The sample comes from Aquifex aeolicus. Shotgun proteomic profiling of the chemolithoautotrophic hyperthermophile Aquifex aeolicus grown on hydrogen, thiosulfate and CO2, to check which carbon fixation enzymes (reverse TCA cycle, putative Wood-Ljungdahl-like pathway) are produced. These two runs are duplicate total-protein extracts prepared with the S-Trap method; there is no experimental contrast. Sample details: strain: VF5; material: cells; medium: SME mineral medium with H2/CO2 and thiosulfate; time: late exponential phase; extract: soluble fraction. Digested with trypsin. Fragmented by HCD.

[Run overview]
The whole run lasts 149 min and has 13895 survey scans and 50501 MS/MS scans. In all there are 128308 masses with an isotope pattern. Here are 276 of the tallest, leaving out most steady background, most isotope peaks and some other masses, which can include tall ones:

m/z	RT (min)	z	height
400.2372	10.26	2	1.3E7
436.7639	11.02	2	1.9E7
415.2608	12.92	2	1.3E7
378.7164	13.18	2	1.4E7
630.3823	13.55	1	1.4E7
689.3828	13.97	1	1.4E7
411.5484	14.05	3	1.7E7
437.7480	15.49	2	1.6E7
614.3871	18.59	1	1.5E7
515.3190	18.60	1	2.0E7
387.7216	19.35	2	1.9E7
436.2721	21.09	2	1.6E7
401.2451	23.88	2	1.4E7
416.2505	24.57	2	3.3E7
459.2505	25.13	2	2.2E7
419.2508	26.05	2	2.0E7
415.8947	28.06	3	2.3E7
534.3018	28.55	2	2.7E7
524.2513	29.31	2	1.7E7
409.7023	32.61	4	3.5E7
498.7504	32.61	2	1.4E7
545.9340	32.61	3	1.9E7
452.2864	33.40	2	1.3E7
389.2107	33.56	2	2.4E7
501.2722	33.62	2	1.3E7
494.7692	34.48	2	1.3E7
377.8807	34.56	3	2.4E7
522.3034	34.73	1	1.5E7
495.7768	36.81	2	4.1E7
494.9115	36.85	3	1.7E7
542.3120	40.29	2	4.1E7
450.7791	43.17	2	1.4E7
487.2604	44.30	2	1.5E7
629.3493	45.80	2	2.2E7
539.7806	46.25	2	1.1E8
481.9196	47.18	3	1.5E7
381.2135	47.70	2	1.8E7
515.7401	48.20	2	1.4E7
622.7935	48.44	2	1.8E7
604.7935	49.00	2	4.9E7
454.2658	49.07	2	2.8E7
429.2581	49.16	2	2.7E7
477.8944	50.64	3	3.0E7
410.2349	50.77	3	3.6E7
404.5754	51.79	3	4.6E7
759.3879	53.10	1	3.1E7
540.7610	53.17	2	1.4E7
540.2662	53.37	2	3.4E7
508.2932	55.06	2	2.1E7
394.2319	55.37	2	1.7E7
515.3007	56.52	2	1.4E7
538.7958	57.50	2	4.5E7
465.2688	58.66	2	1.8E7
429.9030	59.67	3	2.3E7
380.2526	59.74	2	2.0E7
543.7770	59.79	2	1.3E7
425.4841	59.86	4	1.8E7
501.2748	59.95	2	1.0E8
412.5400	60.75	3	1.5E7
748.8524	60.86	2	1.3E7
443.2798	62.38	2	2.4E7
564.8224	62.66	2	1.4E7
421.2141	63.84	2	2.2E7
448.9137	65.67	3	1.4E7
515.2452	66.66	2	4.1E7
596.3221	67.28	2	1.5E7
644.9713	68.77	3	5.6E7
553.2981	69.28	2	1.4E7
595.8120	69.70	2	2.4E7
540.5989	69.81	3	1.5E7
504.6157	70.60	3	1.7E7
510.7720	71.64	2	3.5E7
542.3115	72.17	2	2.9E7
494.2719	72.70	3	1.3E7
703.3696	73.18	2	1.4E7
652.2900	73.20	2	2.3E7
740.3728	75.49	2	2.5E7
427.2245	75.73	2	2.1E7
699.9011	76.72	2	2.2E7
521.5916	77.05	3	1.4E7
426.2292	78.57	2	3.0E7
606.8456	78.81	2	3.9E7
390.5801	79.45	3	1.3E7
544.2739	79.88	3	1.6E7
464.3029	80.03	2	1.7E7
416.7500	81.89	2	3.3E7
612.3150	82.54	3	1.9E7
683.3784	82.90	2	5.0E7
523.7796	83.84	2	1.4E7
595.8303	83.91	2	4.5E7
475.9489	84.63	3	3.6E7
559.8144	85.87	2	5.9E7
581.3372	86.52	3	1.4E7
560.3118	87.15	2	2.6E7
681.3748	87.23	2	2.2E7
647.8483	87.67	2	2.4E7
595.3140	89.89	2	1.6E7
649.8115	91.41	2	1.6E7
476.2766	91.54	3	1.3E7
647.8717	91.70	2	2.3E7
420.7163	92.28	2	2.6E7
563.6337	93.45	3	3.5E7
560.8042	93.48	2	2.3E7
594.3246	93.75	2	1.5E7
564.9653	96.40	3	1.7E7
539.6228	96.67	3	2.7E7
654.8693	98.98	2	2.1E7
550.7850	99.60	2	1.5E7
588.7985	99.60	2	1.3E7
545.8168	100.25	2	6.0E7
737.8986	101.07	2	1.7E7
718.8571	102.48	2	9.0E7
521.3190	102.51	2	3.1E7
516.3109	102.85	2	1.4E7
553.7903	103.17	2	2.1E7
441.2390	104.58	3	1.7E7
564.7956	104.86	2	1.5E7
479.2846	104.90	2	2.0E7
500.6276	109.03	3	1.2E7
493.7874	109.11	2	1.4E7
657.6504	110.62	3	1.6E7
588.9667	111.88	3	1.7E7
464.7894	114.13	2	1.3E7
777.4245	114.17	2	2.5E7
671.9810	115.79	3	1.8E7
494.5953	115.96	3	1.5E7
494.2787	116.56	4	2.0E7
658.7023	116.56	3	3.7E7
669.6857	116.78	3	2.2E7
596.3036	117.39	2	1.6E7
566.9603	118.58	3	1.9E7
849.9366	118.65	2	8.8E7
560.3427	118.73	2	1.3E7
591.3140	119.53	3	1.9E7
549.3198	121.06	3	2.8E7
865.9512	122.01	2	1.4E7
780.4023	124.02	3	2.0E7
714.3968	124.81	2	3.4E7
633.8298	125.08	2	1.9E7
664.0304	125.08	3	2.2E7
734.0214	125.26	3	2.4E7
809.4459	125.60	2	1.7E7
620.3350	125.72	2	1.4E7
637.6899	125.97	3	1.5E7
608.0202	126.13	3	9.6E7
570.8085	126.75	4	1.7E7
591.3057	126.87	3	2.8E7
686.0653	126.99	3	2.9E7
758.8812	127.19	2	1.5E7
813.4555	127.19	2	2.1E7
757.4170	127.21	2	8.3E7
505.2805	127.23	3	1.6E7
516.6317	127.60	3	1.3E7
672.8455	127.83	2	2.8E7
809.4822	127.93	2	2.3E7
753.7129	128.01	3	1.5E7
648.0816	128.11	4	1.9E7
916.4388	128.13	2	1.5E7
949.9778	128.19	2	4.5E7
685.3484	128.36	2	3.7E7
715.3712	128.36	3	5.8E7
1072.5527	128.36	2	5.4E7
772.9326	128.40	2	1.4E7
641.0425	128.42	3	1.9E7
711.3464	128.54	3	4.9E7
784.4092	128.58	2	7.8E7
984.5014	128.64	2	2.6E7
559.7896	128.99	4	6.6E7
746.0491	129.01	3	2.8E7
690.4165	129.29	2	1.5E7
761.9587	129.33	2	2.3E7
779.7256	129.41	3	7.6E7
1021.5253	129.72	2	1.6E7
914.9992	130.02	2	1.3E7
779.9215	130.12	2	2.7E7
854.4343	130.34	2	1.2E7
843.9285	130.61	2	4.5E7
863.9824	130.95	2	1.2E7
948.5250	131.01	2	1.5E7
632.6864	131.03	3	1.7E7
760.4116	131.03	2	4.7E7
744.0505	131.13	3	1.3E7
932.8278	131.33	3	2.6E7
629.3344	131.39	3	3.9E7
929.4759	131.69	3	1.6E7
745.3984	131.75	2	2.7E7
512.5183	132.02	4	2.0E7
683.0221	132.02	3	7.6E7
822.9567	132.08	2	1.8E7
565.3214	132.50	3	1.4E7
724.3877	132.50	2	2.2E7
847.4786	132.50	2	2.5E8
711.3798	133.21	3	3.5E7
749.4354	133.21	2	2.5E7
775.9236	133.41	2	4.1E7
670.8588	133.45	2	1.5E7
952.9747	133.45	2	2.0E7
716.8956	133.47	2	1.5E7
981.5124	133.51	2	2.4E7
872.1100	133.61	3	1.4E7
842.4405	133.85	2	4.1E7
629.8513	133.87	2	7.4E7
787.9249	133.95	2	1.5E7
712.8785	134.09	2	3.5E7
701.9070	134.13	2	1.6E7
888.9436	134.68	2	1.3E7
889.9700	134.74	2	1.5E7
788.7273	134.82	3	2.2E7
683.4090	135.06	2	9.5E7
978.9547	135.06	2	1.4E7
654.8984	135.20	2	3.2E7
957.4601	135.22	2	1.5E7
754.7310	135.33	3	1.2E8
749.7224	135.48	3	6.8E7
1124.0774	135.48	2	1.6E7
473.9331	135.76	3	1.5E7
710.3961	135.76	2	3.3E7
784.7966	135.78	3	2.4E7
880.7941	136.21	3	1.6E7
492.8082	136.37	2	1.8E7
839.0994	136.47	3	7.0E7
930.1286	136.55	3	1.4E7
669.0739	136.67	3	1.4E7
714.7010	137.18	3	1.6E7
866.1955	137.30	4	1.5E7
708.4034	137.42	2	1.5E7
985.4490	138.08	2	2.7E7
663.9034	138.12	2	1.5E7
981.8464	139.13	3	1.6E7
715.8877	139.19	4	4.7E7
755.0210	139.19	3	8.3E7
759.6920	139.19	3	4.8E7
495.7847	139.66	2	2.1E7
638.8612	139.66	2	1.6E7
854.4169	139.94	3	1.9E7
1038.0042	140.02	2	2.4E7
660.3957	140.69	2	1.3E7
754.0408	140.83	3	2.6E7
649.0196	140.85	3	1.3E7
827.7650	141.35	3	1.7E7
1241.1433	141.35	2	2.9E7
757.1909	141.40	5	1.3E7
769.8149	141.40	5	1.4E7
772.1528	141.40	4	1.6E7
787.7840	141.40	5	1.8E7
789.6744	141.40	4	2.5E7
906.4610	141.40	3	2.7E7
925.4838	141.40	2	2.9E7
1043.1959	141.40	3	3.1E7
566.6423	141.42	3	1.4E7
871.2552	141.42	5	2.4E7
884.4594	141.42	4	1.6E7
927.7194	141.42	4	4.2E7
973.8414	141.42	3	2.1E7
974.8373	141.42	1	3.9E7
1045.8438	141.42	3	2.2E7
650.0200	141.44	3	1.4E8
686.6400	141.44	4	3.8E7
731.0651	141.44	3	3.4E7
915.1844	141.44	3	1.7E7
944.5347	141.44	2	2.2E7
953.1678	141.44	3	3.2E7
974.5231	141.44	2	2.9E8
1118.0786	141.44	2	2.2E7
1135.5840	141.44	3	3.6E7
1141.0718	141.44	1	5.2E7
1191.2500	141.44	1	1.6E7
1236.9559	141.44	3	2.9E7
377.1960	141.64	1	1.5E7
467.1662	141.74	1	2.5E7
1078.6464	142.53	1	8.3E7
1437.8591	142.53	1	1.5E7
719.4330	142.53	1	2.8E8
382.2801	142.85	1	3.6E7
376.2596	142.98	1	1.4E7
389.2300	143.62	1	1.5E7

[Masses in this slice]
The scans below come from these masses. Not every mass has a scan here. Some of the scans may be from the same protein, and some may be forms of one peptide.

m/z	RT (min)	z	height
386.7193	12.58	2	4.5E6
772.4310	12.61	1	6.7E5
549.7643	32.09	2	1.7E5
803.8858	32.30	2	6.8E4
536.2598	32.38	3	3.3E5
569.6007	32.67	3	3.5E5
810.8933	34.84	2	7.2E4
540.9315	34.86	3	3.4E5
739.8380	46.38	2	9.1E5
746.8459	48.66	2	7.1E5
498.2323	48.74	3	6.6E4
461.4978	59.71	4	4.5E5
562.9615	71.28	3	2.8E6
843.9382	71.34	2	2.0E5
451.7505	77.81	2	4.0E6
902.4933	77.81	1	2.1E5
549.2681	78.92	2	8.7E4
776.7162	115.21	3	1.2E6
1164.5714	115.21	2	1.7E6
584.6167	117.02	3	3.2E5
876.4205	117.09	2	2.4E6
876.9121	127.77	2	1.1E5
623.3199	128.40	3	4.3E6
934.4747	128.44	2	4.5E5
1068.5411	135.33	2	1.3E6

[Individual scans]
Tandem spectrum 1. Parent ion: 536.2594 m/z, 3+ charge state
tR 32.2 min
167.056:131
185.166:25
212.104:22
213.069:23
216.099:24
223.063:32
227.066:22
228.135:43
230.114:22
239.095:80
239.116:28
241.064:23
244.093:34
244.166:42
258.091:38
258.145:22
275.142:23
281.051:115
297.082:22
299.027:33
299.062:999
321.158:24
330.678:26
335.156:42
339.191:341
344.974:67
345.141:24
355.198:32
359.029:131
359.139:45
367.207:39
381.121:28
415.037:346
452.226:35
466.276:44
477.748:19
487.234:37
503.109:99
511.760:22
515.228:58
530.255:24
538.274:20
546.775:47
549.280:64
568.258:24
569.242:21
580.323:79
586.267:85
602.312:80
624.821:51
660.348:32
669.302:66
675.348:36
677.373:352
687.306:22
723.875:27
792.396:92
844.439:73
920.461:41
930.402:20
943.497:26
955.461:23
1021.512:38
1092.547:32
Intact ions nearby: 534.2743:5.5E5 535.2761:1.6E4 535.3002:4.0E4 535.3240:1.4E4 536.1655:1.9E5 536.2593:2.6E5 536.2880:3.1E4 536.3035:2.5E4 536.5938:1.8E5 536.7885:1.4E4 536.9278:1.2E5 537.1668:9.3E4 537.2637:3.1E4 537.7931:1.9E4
Assigned peaks:
m/z 466.276: y_3 +YRK
m/z 580.323: y_4 +N
m/z 677.373: y_5 +P
m/z 339.191: y_5^2
m/z 792.396: y_6 +D
m/z 920.461: y_7 +Q
m/z 1021.512: y_8 +T
m/z 1092.547: y_9 +A
m/z 546.775: y_9^2
m/z 624.821: y_11^2 +GV
m/z 675.348: y_12^2 +T
m/z 723.875: y_13^2 +P
m/z 258.091: b_2 +C[+57.0215]P
m/z 359.139: b_3 +T
m/z 515.228: b_5 +GV
m/z 586.267: b_6 +A
m/z 687.306: b_7 +T
m/z 930.402: b_9 +QD
m/z 660.348: y_5-NH3
m/z 330.678: y_5-NH3^2
m/z 452.226: y_7-NH3^2
m/z 568.258: b_6-H2O
m/z 669.302: b_7-H2O
m/z 487.234: a_5
m/z 530.255: precursor-H2O^3
m/z 228.135: internal GVA
m/z 258.145: internal TGV
m/z 345.141: internal TQD
m/z 355.198: internal PTGV
Assignment: C[+57.0215]PTGVATQDPNYRK 99%

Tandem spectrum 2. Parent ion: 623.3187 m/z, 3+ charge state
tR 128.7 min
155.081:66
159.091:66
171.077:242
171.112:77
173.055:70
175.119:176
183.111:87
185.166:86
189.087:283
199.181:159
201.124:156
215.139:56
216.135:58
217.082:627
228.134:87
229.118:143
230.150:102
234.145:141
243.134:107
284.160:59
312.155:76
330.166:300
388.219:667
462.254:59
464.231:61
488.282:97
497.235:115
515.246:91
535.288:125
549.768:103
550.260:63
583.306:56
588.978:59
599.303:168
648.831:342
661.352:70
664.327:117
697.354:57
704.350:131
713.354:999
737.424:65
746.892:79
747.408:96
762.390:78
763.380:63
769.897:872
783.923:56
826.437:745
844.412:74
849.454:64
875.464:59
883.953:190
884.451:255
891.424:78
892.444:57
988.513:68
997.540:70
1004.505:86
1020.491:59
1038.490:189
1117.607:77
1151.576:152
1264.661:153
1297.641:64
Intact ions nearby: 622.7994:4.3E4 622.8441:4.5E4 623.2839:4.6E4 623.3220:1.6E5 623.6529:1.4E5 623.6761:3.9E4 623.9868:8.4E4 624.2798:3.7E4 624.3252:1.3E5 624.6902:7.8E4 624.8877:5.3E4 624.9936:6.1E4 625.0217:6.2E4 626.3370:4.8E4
Assigned peaks:
m/z 234.145: y_2 +SK
m/z 388.219: y_4 +PG
m/z 535.288: y_5 +F
m/z 664.327: y_6 +E
m/z 549.768: y_9^2 +RYD
m/z 599.303: y_10^2 +V
m/z 648.831: y_11^2 +V
m/z 713.354: y_12^2 +E
m/z 769.897: y_13^2 +L
m/z 826.437: y_14^2 +L
m/z 883.953: y_15^2 +D
m/z 217.082: b_2 +TD
m/z 330.166: b_3 +L
m/z 216.135: y_2-H2O
m/z 704.350: y_12-H2O^2
m/z 312.155: b_3-H2O
m/z 189.087: a_2
m/z 155.081: internal PG
m/z 201.124: internal DL-CO
m/z 215.139: internal LE-CO
m/z 229.118: internal DL
m/z 243.134: internal LE
m/z 884.451: y_15^2 iso1
Assignment: TDLLEVVRYDEFPGSK 99%

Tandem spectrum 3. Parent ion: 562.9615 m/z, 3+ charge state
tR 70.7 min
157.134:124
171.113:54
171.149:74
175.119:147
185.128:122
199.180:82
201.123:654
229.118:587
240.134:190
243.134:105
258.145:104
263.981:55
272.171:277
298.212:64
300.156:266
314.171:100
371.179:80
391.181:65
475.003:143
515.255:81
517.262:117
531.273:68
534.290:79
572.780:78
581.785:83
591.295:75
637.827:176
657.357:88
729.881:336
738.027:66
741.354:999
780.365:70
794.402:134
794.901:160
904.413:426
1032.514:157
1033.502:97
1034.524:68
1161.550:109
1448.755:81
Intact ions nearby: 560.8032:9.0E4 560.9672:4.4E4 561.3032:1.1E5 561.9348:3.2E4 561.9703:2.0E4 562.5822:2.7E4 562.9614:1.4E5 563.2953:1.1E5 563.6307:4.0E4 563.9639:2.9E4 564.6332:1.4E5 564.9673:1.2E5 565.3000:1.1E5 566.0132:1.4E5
Assigned peaks:
m/z 175.119: y_1 +R
m/z 272.171: y_2 +P
m/z 515.255: y_4 +NE
m/z 741.354: y_6 +PE
m/z 371.179: y_6^2
m/z 904.413: y_7 +Y
m/z 1032.514: y_8 +K
m/z 1161.550: y_9 +E
m/z 637.827: y_10^2 +L
m/z 729.881: y_12^2 +AL
m/z 794.402: y_13^2 +E
m/z 229.118: b_2 +VE
m/z 300.156: b_3 +A
m/z 201.123: a_2
m/z 157.134: internal AL-CO
m/z 185.128: internal AL
m/z 240.134: internal EK-H2O
m/z 243.134: internal LE
m/z 258.145: internal EK
m/z 298.212: internal ALL
m/z 314.171: internal EAL
m/z 534.290: internal LEKY
m/z 794.901: y_13^2 iso1
Assignment: VEALLEKYPENEPR 99%

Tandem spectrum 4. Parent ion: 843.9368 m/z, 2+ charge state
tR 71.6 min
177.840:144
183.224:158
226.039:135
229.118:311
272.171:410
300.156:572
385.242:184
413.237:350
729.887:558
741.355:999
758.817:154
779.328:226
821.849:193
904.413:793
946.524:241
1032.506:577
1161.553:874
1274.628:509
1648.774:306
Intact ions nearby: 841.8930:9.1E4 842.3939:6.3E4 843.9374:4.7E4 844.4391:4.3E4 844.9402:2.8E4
Same neutral mass as scan 3, at another charge. Shared peaks include that scan's b_2, b_3, y_2, y_6, y_7, y_8, y_9 and y_12^2.
Assigned peaks:
m/z 272.171: y_2 +PR
m/z 741.355: y_6
m/z 904.413: y_7 +Y
m/z 1032.506: y_8 +K
m/z 1161.553: y_9 +E
m/z 1274.628: y_10 +L
m/z 729.887: y_12^2 +AL
m/z 229.118: b_2 +VE
m/z 300.156: b_3 +A
m/z 413.237: b_4 +L
m/z 946.524: b_8
m/z 385.242: a_4
Assignment: VEALLEKYPENEPR 99%

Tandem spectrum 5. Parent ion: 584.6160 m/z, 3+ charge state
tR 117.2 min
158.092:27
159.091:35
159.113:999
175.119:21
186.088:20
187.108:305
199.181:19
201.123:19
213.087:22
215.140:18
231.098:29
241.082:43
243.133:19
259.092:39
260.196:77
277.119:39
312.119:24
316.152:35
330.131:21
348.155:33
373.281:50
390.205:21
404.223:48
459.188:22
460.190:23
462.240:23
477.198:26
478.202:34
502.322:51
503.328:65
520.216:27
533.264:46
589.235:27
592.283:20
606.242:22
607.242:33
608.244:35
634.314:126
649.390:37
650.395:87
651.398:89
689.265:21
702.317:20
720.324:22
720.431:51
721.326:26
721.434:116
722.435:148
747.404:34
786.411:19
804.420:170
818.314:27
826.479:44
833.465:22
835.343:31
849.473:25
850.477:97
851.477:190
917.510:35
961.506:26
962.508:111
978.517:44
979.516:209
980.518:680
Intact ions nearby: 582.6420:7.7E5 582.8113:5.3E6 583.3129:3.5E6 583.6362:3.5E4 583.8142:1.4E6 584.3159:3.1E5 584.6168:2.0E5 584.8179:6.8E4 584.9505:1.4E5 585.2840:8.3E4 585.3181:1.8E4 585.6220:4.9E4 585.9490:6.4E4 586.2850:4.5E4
Assigned peaks:
m/z 175.119: y_1 +R
m/z 404.223: y_3 +TQ
m/z 533.264: y_4 +E
m/z 634.314: y_5 +T
m/z 747.404: y_6 +L
m/z 804.420: y_7 +G
m/z 917.510: y_8 +I
m/z 186.088: b_2 +NA
m/z 520.216: b_5 +GNY
m/z 835.343: b_7 +WE
m/z 786.411: y_7-H2O
m/z 689.265: b_6-NH3
m/z 818.314: b_7-NH3
m/z 158.092: a_2
m/z 159.091: imm(W)
Assignment: NAGNYWEIGLTETQR 90%

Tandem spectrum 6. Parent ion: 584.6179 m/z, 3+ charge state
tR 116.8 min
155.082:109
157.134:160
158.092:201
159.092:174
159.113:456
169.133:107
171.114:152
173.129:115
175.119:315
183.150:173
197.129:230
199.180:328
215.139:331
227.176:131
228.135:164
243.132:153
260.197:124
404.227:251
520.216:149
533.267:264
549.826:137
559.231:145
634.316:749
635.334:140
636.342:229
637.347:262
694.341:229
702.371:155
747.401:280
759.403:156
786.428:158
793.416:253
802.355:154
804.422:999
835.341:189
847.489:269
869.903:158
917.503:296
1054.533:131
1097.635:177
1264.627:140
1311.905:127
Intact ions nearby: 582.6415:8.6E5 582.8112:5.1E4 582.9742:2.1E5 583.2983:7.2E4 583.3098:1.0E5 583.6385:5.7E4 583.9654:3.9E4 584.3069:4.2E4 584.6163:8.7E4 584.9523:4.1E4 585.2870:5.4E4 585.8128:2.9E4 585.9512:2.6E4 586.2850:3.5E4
Same precursor as scan 5 and at about the same time. Shared peaks include scan 5's b_7, y_1, y_3, y_4, y_5, y_6, y_7 and y_8.
Assigned peaks:
m/z 175.119: y_1 +R
m/z 404.227: y_3 +TQ
m/z 533.267: y_4 +E
m/z 634.316: y_5 +T
m/z 747.401: y_6 +L
m/z 804.422: y_7 +G
m/z 917.503: y_8 +I
m/z 520.216: b_5
m/z 835.341: b_7 +WE
m/z 158.092: a_2
m/z 171.114: internal IG
m/z 197.129: internal LT-H2O
m/z 215.139: internal LT
m/z 243.132: internal EI
m/z 159.092: imm(W)
Assignment: NAGNYWEIGLTETQR 99%

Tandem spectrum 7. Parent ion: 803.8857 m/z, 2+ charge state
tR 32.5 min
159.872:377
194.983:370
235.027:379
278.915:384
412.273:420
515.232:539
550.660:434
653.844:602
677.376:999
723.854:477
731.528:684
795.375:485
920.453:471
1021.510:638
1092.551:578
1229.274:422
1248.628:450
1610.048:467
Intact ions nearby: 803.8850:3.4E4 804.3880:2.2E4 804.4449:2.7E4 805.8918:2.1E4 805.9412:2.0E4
Same neutral mass as scan 1, at another charge and at about the same time. Recurring here: that scan's b_5, y_5, y_7, y_8 and y_9.
Assigned peaks:
m/z 677.376: y_5
m/z 920.453: y_7 +QD
m/z 1021.510: y_8 +T
m/z 1092.551: y_9 +A
m/z 1248.628: y_11 +GV
m/z 515.232: b_5
m/z 795.375: precursor-NH3^2
Assignment: C[+57.0215]PTGVATQDPNYRK 90%

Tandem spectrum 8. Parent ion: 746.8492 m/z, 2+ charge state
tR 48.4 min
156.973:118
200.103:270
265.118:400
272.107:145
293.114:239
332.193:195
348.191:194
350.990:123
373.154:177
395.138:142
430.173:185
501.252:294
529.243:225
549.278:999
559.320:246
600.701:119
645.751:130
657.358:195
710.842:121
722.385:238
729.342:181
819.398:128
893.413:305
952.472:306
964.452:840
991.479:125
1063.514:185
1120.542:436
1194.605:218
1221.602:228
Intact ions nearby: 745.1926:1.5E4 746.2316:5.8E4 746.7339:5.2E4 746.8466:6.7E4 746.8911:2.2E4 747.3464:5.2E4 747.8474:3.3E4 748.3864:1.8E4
Assigned peaks:
m/z 549.278: y_4
m/z 893.413: y_7 +TQD
m/z 964.452: y_8 +A
m/z 1063.514: y_9 +V
m/z 1120.542: y_10 +G
m/z 1221.602: y_11 +T
m/z 272.107: b_2 +C[+71.0371]P
m/z 373.154: b_3 +T
m/z 430.173: b_4 +G
m/z 529.243: b_5 +V
m/z 501.252: a_5
Assignment: C[+71.0371]PTGVATQDPNYR 75%

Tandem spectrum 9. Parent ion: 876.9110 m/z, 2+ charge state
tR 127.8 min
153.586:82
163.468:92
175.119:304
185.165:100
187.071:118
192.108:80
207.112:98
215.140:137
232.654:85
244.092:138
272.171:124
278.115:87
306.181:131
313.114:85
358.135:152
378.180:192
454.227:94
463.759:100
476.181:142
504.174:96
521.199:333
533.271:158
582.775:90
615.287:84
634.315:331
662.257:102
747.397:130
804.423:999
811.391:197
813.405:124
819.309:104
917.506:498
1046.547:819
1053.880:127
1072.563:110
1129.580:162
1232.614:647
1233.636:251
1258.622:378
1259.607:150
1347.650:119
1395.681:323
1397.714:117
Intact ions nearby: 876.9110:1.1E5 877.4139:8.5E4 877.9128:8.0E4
Against scan 6, the neutral mass is about 0.98 Da heavier. The peaks in common include that scan's y_1, y_4, y_5, y_6, y_7 and y_8. Moved by the same mass: scan 6's b_5 to 521.199.
Assigned peaks:
m/z 175.119: y_1 +R
m/z 533.271: y_4 +ETQ
m/z 634.315: y_5 +T
m/z 747.397: y_6 +L
m/z 804.423: y_7 +G
m/z 917.506: y_8 +I
m/z 1046.547: y_9 +E
m/z 1232.614: y_10 +W
m/z 1395.681: y_11 +Y
m/z 187.071: b_2 +N[+0.9840]A
m/z 244.092: b_3 +G
m/z 358.135: b_4 +N
m/z 521.199: b_5 +Y
m/z 504.174: b_5-NH3
m/z 215.140: internal LT
m/z 278.115: internal NY
Assignment: N[+0.9840]AGNYWEIGLTETQR 98%

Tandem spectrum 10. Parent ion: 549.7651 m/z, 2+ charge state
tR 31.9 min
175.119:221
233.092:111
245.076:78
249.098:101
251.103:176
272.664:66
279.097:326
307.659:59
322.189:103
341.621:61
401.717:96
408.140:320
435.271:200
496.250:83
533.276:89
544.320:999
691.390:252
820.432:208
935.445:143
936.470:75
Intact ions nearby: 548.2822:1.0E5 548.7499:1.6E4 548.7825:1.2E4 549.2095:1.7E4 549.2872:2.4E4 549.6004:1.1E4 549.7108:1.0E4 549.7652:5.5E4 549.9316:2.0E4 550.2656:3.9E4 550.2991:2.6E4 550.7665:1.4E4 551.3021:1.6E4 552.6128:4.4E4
Assigned peaks:
m/z 175.119: y_1 +R
m/z 544.320: y_5
m/z 272.664: y_5^2
m/z 691.390: y_6 +F
m/z 820.432: y_7 +E
m/z 279.097: b_2 +YD
m/z 408.140: b_3 +E
m/z 401.717: y_7-H2O^2
m/z 251.103: a_2
m/z 245.076: internal DE
Assignment: YDEFPGSKR 99%

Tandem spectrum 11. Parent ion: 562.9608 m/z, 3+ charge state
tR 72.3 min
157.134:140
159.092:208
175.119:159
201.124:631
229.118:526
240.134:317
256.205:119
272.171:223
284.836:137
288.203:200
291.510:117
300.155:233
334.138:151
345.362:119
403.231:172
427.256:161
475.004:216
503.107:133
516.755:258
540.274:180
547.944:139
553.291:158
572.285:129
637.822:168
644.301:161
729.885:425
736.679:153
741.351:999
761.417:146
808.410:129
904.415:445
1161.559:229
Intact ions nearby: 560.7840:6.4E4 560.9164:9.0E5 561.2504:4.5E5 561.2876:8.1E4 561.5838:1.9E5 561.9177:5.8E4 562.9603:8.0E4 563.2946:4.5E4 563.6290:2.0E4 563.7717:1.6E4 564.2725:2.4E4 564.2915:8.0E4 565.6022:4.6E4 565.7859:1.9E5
Same neutral mass as scan 4, in a different charge state. The peaks in common include that scan's b_2, b_3, y_2, y_6, y_7, y_9 and y_12^2.
Assigned peaks:
m/z 175.119: y_1 +R
m/z 272.171: y_2 +P
m/z 644.301: y_5 +ENE
m/z 741.351: y_6 +P
m/z 904.415: y_7 +Y
m/z 516.755: y_8^2 +K
m/z 1161.559: y_9 +E
m/z 637.822: y_10^2 +L
m/z 729.885: y_12^2 +AL
m/z 229.118: b_2 +VE
m/z 300.155: b_3 +A
m/z 201.124: a_2
m/z 427.256: internal EALL
Assignment: VEALLEKYPENEPR 99%

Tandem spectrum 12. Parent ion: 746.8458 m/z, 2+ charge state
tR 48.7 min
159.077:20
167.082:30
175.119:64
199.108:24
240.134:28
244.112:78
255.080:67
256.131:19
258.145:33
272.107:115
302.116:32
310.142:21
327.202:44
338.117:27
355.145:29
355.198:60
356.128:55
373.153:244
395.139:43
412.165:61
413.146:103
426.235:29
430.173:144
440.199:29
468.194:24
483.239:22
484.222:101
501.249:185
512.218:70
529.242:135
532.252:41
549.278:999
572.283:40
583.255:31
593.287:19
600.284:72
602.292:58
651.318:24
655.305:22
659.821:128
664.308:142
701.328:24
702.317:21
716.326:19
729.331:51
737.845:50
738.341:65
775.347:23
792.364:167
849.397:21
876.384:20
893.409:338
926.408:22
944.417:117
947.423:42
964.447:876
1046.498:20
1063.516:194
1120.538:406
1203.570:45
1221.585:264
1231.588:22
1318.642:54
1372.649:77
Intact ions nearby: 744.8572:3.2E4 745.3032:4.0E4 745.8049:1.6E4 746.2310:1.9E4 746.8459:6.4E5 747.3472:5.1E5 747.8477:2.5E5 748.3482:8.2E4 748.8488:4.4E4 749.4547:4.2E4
Assigned peaks:
m/z 175.119: y_1 +R
m/z 549.278: y_4 +PNY
m/z 664.308: y_5 +D
m/z 792.364: y_6 +Q
m/z 893.409: y_7 +T
m/z 964.447: y_8 +A
m/z 1063.516: y_9 +V
m/z 1120.538: y_10 +G
m/z 1221.585: y_11 +T
m/z 1318.642: y_12 +P
m/z 659.821: y_12^2
m/z 272.107: b_2 +C[+71.0371]P
m/z 373.153: b_3 +T
m/z 430.173: b_4 +G
m/z 529.242: b_5 +V
m/z 600.284: b_6 +A
m/z 701.328: b_7 +T
m/z 944.417: b_9 +QD
m/z 876.384: y_7-NH3
m/z 947.423: y_8-NH3
m/z 1046.498: y_9-NH3
m/z 1203.570: y_11-H2O
m/z 602.292: y_11-H2O^2
m/z 355.145: b_3-H2O
m/z 412.165: b_4-H2O
m/z 926.408: b_9-H2O
m/z 244.112: a_2
m/z 501.249: a_5
m/z 572.283: a_6
m/z 737.845: precursor-H2O^2
m/z 738.341: precursor-NH3^2
m/z 159.077: internal TG
m/z 199.108: internal PT
m/z 240.134: internal TGV-H2O
m/z 256.131: internal PTG
m/z 258.145: internal TGV
m/z 355.198: internal PTGV
m/z 426.235: internal PTGVA
Assignment: C[+71.0371]PTGVATQDPNYR 90%

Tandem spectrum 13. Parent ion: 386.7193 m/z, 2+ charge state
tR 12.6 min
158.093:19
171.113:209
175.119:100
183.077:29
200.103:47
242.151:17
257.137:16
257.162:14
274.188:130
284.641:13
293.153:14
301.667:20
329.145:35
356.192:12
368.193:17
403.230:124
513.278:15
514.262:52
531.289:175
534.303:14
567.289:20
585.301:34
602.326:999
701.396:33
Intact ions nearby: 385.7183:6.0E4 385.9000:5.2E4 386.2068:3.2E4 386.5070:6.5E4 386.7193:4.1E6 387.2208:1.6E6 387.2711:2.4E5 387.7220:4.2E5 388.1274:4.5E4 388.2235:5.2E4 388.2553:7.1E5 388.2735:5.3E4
Assigned peaks:
m/z 175.119: y_1 +R
m/z 274.188: y_2 +V
m/z 403.230: y_3 +E
m/z 531.289: y_4 +Q
m/z 602.326: y_5 +A
m/z 301.667: y_5^2
m/z 701.396: y_6 +V
m/z 171.113: b_2 +AV
m/z 242.151: b_3 +A
m/z 158.093: y_1-NH3
m/z 257.162: y_2-NH3
m/z 513.278: y_4-H2O
m/z 514.262: y_4-NH3
m/z 585.301: y_5-NH3
m/z 293.153: y_5-NH3^2
m/z 200.103: internal AQ
m/z 329.145: internal AQE
Assignment: AVAQEVR 99%

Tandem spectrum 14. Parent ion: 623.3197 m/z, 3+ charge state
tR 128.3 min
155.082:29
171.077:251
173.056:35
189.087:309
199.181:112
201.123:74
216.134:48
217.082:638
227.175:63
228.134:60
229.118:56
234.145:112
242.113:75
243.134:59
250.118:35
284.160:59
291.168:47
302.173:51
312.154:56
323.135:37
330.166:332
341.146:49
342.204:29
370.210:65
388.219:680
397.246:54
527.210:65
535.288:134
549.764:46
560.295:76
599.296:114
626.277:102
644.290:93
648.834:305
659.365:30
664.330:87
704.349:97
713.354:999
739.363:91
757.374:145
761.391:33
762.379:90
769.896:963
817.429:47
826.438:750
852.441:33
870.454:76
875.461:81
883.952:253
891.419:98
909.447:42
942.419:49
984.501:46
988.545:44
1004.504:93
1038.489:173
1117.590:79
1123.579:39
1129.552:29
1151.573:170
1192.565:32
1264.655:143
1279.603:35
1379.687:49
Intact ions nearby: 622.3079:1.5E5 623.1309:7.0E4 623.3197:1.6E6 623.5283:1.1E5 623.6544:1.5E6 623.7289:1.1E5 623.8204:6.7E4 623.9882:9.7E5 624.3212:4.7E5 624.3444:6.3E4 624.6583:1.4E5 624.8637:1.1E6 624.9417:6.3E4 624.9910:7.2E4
The same precursor as scan 2 and at about the same time. Recurring here: scan 2's y_6, y_9^2, y_10^2, y_11^2, y_12^2, y_13^2, y_14^2 and y_15^2.
Assigned peaks:
m/z 234.145: y_2 +SK
m/z 291.168: y_3 +G
m/z 388.219: y_4 +P
m/z 535.288: y_5 +F
m/z 664.330: y_6 +E
m/z 942.419: y_8 +YD
m/z 549.764: y_9^2 +R
m/z 599.296: y_10^2 +V
m/z 648.834: y_11^2 +V
m/z 713.354: y_12^2 +E
m/z 769.896: y_13^2 +L
m/z 826.438: y_14^2 +L
m/z 883.952: y_15^2 +D
m/z 217.082: b_2 +TD
m/z 330.166: b_3 +L
m/z 216.134: y_2-H2O
m/z 370.210: y_4-H2O
m/z 704.349: y_12-H2O^2
m/z 817.429: y_14-H2O^2
m/z 312.154: b_3-H2O
m/z 189.087: a_2
m/z 302.173: a_3
m/z 155.082: internal PG
m/z 199.181: internal LL-CO
m/z 201.123: internal DL-CO
m/z 227.175: internal LL
m/z 229.118: internal DL
m/z 242.113: internal PGS
m/z 243.134: internal LE
m/z 342.204: internal DLL
Assignment: TDLLEVVRYDEFPGSK 99%

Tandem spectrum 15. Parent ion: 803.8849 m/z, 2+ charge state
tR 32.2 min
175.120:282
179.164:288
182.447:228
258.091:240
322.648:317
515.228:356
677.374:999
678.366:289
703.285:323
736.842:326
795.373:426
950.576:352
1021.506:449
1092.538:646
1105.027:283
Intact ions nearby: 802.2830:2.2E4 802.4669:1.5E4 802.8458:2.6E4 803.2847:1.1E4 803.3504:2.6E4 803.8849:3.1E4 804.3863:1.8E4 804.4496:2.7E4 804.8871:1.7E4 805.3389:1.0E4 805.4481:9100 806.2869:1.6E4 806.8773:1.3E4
The same neutral mass as scan 1, in a different charge state and at about the same time. The peaks in common include that scan's b_2, b_5, y_5, y_8 and y_9.
Assigned peaks:
m/z 677.374: y_5
m/z 1021.506: y_8 +TQD
m/z 1092.538: y_9 +A
m/z 258.091: b_2 +C[+57.0215]P
m/z 515.228: b_5 +TGV
m/z 795.373: precursor-NH3^2
Assignment: C[+57.0215]PTGVATQDPNYRK 90%

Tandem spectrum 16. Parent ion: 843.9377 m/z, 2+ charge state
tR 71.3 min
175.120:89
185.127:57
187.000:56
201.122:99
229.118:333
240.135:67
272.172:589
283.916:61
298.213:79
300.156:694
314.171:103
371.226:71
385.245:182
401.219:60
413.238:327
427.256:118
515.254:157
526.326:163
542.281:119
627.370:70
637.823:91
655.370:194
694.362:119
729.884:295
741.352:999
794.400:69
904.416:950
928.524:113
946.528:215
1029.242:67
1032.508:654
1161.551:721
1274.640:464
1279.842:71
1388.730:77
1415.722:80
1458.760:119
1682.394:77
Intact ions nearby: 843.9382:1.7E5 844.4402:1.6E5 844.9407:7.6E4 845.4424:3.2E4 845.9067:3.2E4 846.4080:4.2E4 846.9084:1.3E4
Same neutral mass as scan 11, in a different charge state. Recurring here: scan 11's b_3, y_1, y_2, y_6, y_7, y_9, y_10^2 and y_12^2.
Assigned peaks:
m/z 175.120: y_1 +R
m/z 272.172: y_2 +P
m/z 401.219: y_3 +E
m/z 515.254: y_4 +N
m/z 741.352: y_6 +PE
m/z 904.416: y_7 +Y
m/z 1032.508: y_8 +K
m/z 1161.551: y_9 +E
m/z 1274.640: y_10 +L
m/z 637.823: y_10^2
m/z 694.362: y_11^2 +L
m/z 1458.760: y_12 +A
m/z 729.884: y_12^2
m/z 794.400: y_13^2 +E
m/z 229.118: b_2 +VE
m/z 300.156: b_3 +A
m/z 413.238: b_4 +L
m/z 526.326: b_5 +L
m/z 655.370: b_6 +E
m/z 946.528: b_8 +KY
m/z 1415.722: b_12
m/z 928.524: b_8-H2O
m/z 201.122: a_2
m/z 385.245: a_4
m/z 627.370: a_6
m/z 185.127: internal AL
m/z 298.213: internal ALL
m/z 314.171: internal EAL
m/z 371.226: internal LEK
m/z 427.256: internal EALL
Assignment: VEALLEKYPENEPR 99%

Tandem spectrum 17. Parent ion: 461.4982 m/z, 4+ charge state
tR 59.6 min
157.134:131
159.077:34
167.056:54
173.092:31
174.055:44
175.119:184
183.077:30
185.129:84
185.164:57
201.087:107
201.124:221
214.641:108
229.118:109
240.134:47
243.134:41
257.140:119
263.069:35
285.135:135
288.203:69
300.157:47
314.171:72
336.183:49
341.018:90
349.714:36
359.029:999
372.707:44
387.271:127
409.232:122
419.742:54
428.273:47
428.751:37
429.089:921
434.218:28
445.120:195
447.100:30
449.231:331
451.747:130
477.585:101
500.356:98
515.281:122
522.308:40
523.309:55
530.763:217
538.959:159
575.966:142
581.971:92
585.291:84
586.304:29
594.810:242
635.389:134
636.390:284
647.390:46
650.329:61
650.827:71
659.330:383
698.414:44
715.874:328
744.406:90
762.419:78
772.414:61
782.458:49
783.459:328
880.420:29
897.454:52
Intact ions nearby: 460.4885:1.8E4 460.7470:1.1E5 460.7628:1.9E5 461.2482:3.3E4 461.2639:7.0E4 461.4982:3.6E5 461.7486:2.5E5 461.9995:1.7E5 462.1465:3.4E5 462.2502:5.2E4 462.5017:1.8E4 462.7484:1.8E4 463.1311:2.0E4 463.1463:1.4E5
Compared with scan 3, this peptide measures about 156.10 Da heavier. Shared peaks include that scan's b_2, b_3 and y_1. Moved by the same mass, divided by the ion's charge: scan 3's y_2 to 428.273 (y_3 here), y_6 to 897.454 (y_7 here), y_6^2 to 449.231 (y_7^2 here), y_10^2 to 715.874 (y_11^2 here).
Assigned peaks:
m/z 175.119: y_1 +R
m/z 428.273: y_3 +PR
m/z 214.641: y_3^2
m/z 336.183: y_5^2 +NE
m/z 897.454: y_7 +PE
m/z 449.231: y_7^2
m/z 530.763: y_8^2 +Y
m/z 594.810: y_9^2 +K
m/z 659.330: y_10^2 +E
m/z 715.874: y_11^2 +L
m/z 477.585: y_11^3
m/z 772.414: y_12^2 +L
m/z 515.281: y_12^3
m/z 538.959: y_13^3 +A
m/z 581.971: y_14^3 +E
m/z 229.118: b_2 +VE
m/z 300.157: b_3 +A
m/z 783.459: b_7
m/z 880.420: y_7-NH3
m/z 650.329: y_10-H2O^2
m/z 201.124: a_2
m/z 157.134: internal AL-CO
m/z 173.092: internal EA-CO
m/z 183.077: internal EA-H2O
m/z 185.129: internal AL
m/z 201.087: internal EA
m/z 243.134: internal LE
m/z 314.171: internal EAL
m/z 650.827: y_10-H2O^2 iso1
Assignment: VEALLEKYPENEPRR 99%

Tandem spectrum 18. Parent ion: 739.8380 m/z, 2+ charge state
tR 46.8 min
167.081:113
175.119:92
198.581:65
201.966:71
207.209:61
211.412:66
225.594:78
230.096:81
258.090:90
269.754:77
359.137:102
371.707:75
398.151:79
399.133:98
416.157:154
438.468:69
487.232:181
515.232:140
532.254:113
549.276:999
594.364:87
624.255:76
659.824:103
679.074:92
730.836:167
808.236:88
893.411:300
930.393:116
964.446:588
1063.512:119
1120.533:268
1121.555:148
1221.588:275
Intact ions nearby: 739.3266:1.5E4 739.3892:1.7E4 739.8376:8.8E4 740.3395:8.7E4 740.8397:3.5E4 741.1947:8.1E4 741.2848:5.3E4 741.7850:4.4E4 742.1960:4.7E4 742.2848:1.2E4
Relative to scan 12, the neutral mass is about 14.02 Da lighter. The peaks in common include that scan's y_1, y_4, y_7, y_8, y_9, y_10, y_11 and y_12^2. Moved by the same mass: scan 12's b_2 to 258.090, b_3 to 359.137, b_4 to 416.157, b_5 to 515.232, b_9 to 930.393.
Assigned peaks:
m/z 175.119: y_1 +R
m/z 549.276: y_4 +PNY
m/z 893.411: y_7 +TQD
m/z 964.446: y_8 +A
m/z 1063.512: y_9 +V
m/z 532.254: y_9^2
m/z 1120.533: y_10 +G
m/z 1221.588: y_11 +T
m/z 659.824: y_12^2 +P
m/z 258.090: b_2 +C[+57.0215]P
m/z 359.137: b_3 +T
m/z 416.157: b_4 +G
m/z 515.232: b_5 +V
m/z 930.393: b_9
m/z 398.151: b_4-H2O
m/z 230.096: a_2
m/z 487.232: a_5
m/z 730.836: precursor-H2O^2
Assignment: C[+57.0215]PTGVATQDPNYR 99%

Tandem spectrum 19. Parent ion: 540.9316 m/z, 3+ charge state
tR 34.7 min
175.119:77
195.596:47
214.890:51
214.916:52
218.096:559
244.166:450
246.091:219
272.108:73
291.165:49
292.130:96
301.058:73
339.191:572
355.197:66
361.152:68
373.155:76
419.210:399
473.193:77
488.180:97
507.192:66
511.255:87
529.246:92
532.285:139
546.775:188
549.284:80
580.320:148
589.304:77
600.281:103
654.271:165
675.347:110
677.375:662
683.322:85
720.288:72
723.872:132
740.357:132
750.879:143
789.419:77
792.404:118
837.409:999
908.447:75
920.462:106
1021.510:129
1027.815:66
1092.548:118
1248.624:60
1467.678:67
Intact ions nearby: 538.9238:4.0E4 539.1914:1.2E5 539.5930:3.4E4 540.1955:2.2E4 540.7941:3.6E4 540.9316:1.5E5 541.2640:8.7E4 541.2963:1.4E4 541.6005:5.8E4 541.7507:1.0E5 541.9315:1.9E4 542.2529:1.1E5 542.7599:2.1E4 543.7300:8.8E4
Relative to scan 7, the neutral mass is about 14.02 Da heavier. Shared peaks include scan 7's y_5, y_7, y_8, y_9 and y_11. Shifted by that mass: that scan's b_5 to 529.246.
Assigned peaks:
m/z 580.320: y_4
m/z 677.375: y_5 +P
m/z 339.191: y_5^2
m/z 792.404: y_6 +D
m/z 920.462: y_7 +Q
m/z 1021.510: y_8 +T
m/z 511.255: y_8^2
m/z 1092.548: y_9 +A
m/z 546.775: y_9^2
m/z 1248.624: y_11 +GV
m/z 675.347: y_12^2 +T
m/z 723.872: y_13^2 +P
m/z 272.108: b_2 +C[+71.0371]P
m/z 373.155: b_3 +T
m/z 529.246: b_5 +GV
m/z 600.281: b_6 +A
m/z 683.322: b_7-H2O
m/z 355.197: internal PTGV
Assignment: C[+71.0371]PTGVATQDPNYRK 90%

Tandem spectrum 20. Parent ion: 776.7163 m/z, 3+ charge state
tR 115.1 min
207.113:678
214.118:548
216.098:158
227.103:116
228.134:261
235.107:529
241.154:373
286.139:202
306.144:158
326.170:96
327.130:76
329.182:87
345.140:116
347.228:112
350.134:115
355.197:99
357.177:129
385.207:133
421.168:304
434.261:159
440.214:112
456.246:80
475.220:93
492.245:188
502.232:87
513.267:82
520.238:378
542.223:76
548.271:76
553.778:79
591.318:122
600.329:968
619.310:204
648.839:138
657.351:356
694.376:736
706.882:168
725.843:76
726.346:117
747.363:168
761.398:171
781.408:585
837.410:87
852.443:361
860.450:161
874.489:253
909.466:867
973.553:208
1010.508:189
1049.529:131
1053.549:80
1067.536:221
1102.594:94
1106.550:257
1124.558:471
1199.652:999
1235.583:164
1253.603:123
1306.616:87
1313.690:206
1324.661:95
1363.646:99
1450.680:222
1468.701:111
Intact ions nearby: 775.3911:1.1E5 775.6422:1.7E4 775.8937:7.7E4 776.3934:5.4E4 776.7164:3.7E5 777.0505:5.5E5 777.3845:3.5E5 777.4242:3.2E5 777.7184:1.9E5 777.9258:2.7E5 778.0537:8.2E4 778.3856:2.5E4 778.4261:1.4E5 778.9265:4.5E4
Assigned peaks:
m/z 347.228: y_3 +SIK
m/z 434.261: y_4 +S
m/z 694.376: y_6 +PY
m/z 781.408: y_7 +S
m/z 852.443: y_8 +A
m/z 909.466: y_9 +G
m/z 1010.508: y_10 +T
m/z 1067.536: y_11 +G
m/z 1124.558: y_12 +G
m/z 1253.603: y_13 +E
m/z 1468.701: y_16 +SGA
m/z 235.107: b_2 +AY
m/z 306.144: b_3 +A
m/z 421.168: b_4 +D
m/z 520.238: b_5 +V
m/z 619.310: b_6 +V
m/z 747.363: b_7 +Q
m/z 860.450: b_8 +I
m/z 1049.529: y_11-H2O
m/z 1106.550: y_12-H2O
m/z 553.778: y_12-H2O^2
m/z 1235.583: y_13-H2O
m/z 1306.616: y_14-H2O
m/z 1363.646: y_15-H2O
m/z 1450.680: y_16-H2O
m/z 725.843: y_16-H2O^2
m/z 502.232: b_5-H2O
m/z 207.113: a_2
m/z 492.245: a_5
m/z 216.098: internal SGA
m/z 228.134: internal VQ
m/z 286.139: internal ADV
m/z 329.182: internal QIS
m/z 345.140: internal SGAE
m/z 350.134: internal YAD
m/z 385.207: internal ADVV
m/z 548.271: internal PYSSI
m/z 726.346: y_16-H2O^2 iso1
Assignment: AYADVVQISGAEGGTGASPYSSIK 99%

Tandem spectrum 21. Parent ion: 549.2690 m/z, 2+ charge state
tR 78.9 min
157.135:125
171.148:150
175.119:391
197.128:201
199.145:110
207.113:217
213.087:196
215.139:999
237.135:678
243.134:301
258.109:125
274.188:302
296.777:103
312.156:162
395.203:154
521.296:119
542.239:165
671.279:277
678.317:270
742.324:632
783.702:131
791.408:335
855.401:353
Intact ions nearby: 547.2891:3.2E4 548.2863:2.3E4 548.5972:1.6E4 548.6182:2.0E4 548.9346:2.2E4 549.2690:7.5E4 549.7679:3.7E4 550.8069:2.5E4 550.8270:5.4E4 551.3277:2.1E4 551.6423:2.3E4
Assigned peaks:
m/z 175.119: y_1 +R
m/z 395.203: y_3 +GY
m/z 542.239: y_4 +M[+15.9949]
m/z 671.279: y_5 +E
m/z 742.324: y_6 +A
m/z 855.401: y_7 +L
m/z 243.134: b_2 +EI
m/z 678.317: y_6-CH4SO
m/z 791.408: y_7-CH4SO
m/z 215.139: a_2
Assignment: EILAEM[+15.9949]GYR 99%

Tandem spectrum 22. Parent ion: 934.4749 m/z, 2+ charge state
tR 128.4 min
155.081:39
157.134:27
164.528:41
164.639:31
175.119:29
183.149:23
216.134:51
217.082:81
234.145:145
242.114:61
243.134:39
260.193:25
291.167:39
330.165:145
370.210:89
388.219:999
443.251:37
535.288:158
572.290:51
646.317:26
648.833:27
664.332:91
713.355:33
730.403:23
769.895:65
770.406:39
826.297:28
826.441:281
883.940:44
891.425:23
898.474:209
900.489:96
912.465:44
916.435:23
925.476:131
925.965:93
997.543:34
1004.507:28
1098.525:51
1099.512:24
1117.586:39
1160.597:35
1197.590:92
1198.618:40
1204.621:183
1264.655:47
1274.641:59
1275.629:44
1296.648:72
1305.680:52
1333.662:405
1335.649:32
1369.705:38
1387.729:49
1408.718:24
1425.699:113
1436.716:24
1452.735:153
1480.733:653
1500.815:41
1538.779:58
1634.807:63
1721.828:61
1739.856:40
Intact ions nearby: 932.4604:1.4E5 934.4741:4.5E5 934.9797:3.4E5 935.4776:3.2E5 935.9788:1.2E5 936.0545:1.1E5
Same neutral mass as scan 2, at another charge and at about the same time. The peaks in common include that scan's y_2, y_4, y_5, y_6, y_11^2, y_12^2, y_13^2 and y_14^2.
Assigned peaks:
m/z 234.145: y_2 +SK
m/z 291.167: y_3 +G
m/z 388.219: y_4 +P
m/z 535.288: y_5 +F
m/z 664.332: y_6 +E
m/z 1098.525: y_9 +RYD
m/z 1197.590: y_10 +V
m/z 1296.648: y_11 +V
m/z 648.833: y_11^2
m/z 1425.699: y_12 +E
m/z 713.355: y_12^2
m/z 1538.779: y_13 +L
m/z 769.895: y_13^2
m/z 826.441: y_14^2 +L
m/z 217.082: b_2 +TD
m/z 330.165: b_3 +L
m/z 443.251: b_4 +L
m/z 572.290: b_5 +E
m/z 1204.621: b_10
m/z 1333.662: b_11 +E
m/z 1480.733: b_12 +F
m/z 1634.807: b_14 +PG
m/z 1721.828: b_15 +S
m/z 216.134: y_2-H2O
m/z 370.210: y_4-H2O
m/z 646.317: y_6-H2O
m/z 1452.735: a_12
m/z 925.476: precursor-H2O^2
m/z 925.965: precursor-NH3^2
m/z 155.081: internal PG
m/z 242.114: internal PGS
m/z 243.134: internal LE
Assignment: TDLLEVVRYDEFPGSK 99%

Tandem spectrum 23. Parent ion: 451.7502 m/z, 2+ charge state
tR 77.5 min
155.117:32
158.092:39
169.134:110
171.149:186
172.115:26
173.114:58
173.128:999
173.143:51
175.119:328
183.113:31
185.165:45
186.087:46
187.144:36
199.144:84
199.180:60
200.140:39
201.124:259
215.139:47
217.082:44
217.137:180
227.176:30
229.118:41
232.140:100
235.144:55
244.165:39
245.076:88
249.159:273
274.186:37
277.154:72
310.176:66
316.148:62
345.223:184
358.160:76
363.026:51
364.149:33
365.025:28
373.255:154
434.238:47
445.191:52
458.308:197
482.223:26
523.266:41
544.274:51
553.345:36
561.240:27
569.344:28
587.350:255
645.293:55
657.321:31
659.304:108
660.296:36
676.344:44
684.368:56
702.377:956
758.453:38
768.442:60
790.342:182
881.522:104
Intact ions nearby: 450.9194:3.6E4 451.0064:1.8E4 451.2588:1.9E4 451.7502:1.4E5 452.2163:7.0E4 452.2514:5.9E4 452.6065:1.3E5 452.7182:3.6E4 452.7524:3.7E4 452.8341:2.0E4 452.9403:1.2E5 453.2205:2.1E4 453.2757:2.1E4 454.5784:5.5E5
Assigned peaks:
m/z 175.119: y_1 +R
m/z 232.140: y_2 +G
m/z 345.223: y_3 +I
m/z 458.308: y_4 +I
m/z 587.350: y_5 +E
m/z 702.377: y_6 +D
m/z 201.124: b_2 +SL
m/z 316.148: b_3 +D
m/z 445.191: b_4 +E
m/z 158.092: y_1-NH3
m/z 569.344: y_5-H2O
m/z 684.368: y_6-H2O
m/z 183.113: b_2-H2O
m/z 173.128: a_2
m/z 199.180: internal II-CO
m/z 217.082: internal DE-CO
m/z 227.176: internal II
m/z 229.118: internal LD
m/z 245.076: internal DE
m/z 358.160: internal LDE
Assignment: SLDEIIGR 99%

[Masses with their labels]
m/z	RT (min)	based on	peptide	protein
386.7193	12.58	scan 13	AVAQEVR	gltB
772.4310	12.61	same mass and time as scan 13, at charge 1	AVAQEVR	gltB
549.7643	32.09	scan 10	YDEFPGSKR	gltB
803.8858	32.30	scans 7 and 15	C[+57.0215]PTGVATQDPNYRK	gltB
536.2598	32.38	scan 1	C[+57.0215]PTGVATQDPNYRK	gltB
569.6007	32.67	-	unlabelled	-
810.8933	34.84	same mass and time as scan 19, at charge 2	C[+71.0371]PTGVATQDPNYRK	gltB
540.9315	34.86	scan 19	C[+71.0371]PTGVATQDPNYRK	gltB
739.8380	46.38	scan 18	C[+57.0215]PTGVATQDPNYR	gltB
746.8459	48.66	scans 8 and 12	C[+71.0371]PTGVATQDPNYR	gltB
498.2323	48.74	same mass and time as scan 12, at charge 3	C[+71.0371]PTGVATQDPNYR	gltB
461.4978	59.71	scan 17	VEALLEKYPENEPRR	gltB
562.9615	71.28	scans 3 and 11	VEALLEKYPENEPR	gltB
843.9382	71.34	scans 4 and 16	VEALLEKYPENEPR	gltB
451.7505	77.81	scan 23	SLDEIIGR	gltB
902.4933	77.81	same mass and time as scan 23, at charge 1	SLDEIIGR	gltB
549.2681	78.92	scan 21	EILAEM[+15.9949]GYR	gltB
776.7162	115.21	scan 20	AYADVVQISGAEGGTGASPYSSIK	gltB
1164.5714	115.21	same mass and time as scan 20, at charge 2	AYADVVQISGAEGGTGASPYSSIK	gltB
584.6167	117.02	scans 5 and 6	NAGNYWEIGLTETQR	gltB
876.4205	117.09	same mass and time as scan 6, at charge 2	NAGNYWEIGLTETQR	gltB
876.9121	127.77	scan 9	N[+0.9840]AGNYWEIGLTETQR	gltB
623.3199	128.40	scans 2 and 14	TDLLEVVRYDEFPGSK	gltB
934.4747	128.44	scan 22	TDLLEVVRYDEFPGSK	gltB
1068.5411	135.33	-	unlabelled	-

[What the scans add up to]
- Scans 1, 2, 3, 4, 5, 6, 7, 9, 10, 11, 12, 13, 14, 15, 16, 17, 18, 19, 20, 21, 22 and 23: 11 peptides of Glutamate synthase [NADPH] large chain (gltB, O67512). These scans cover residues 1031-1069, 1128-1141, 1156-1196 and 1199-1213 of its 1493 residues. Scan 8 may belong here too.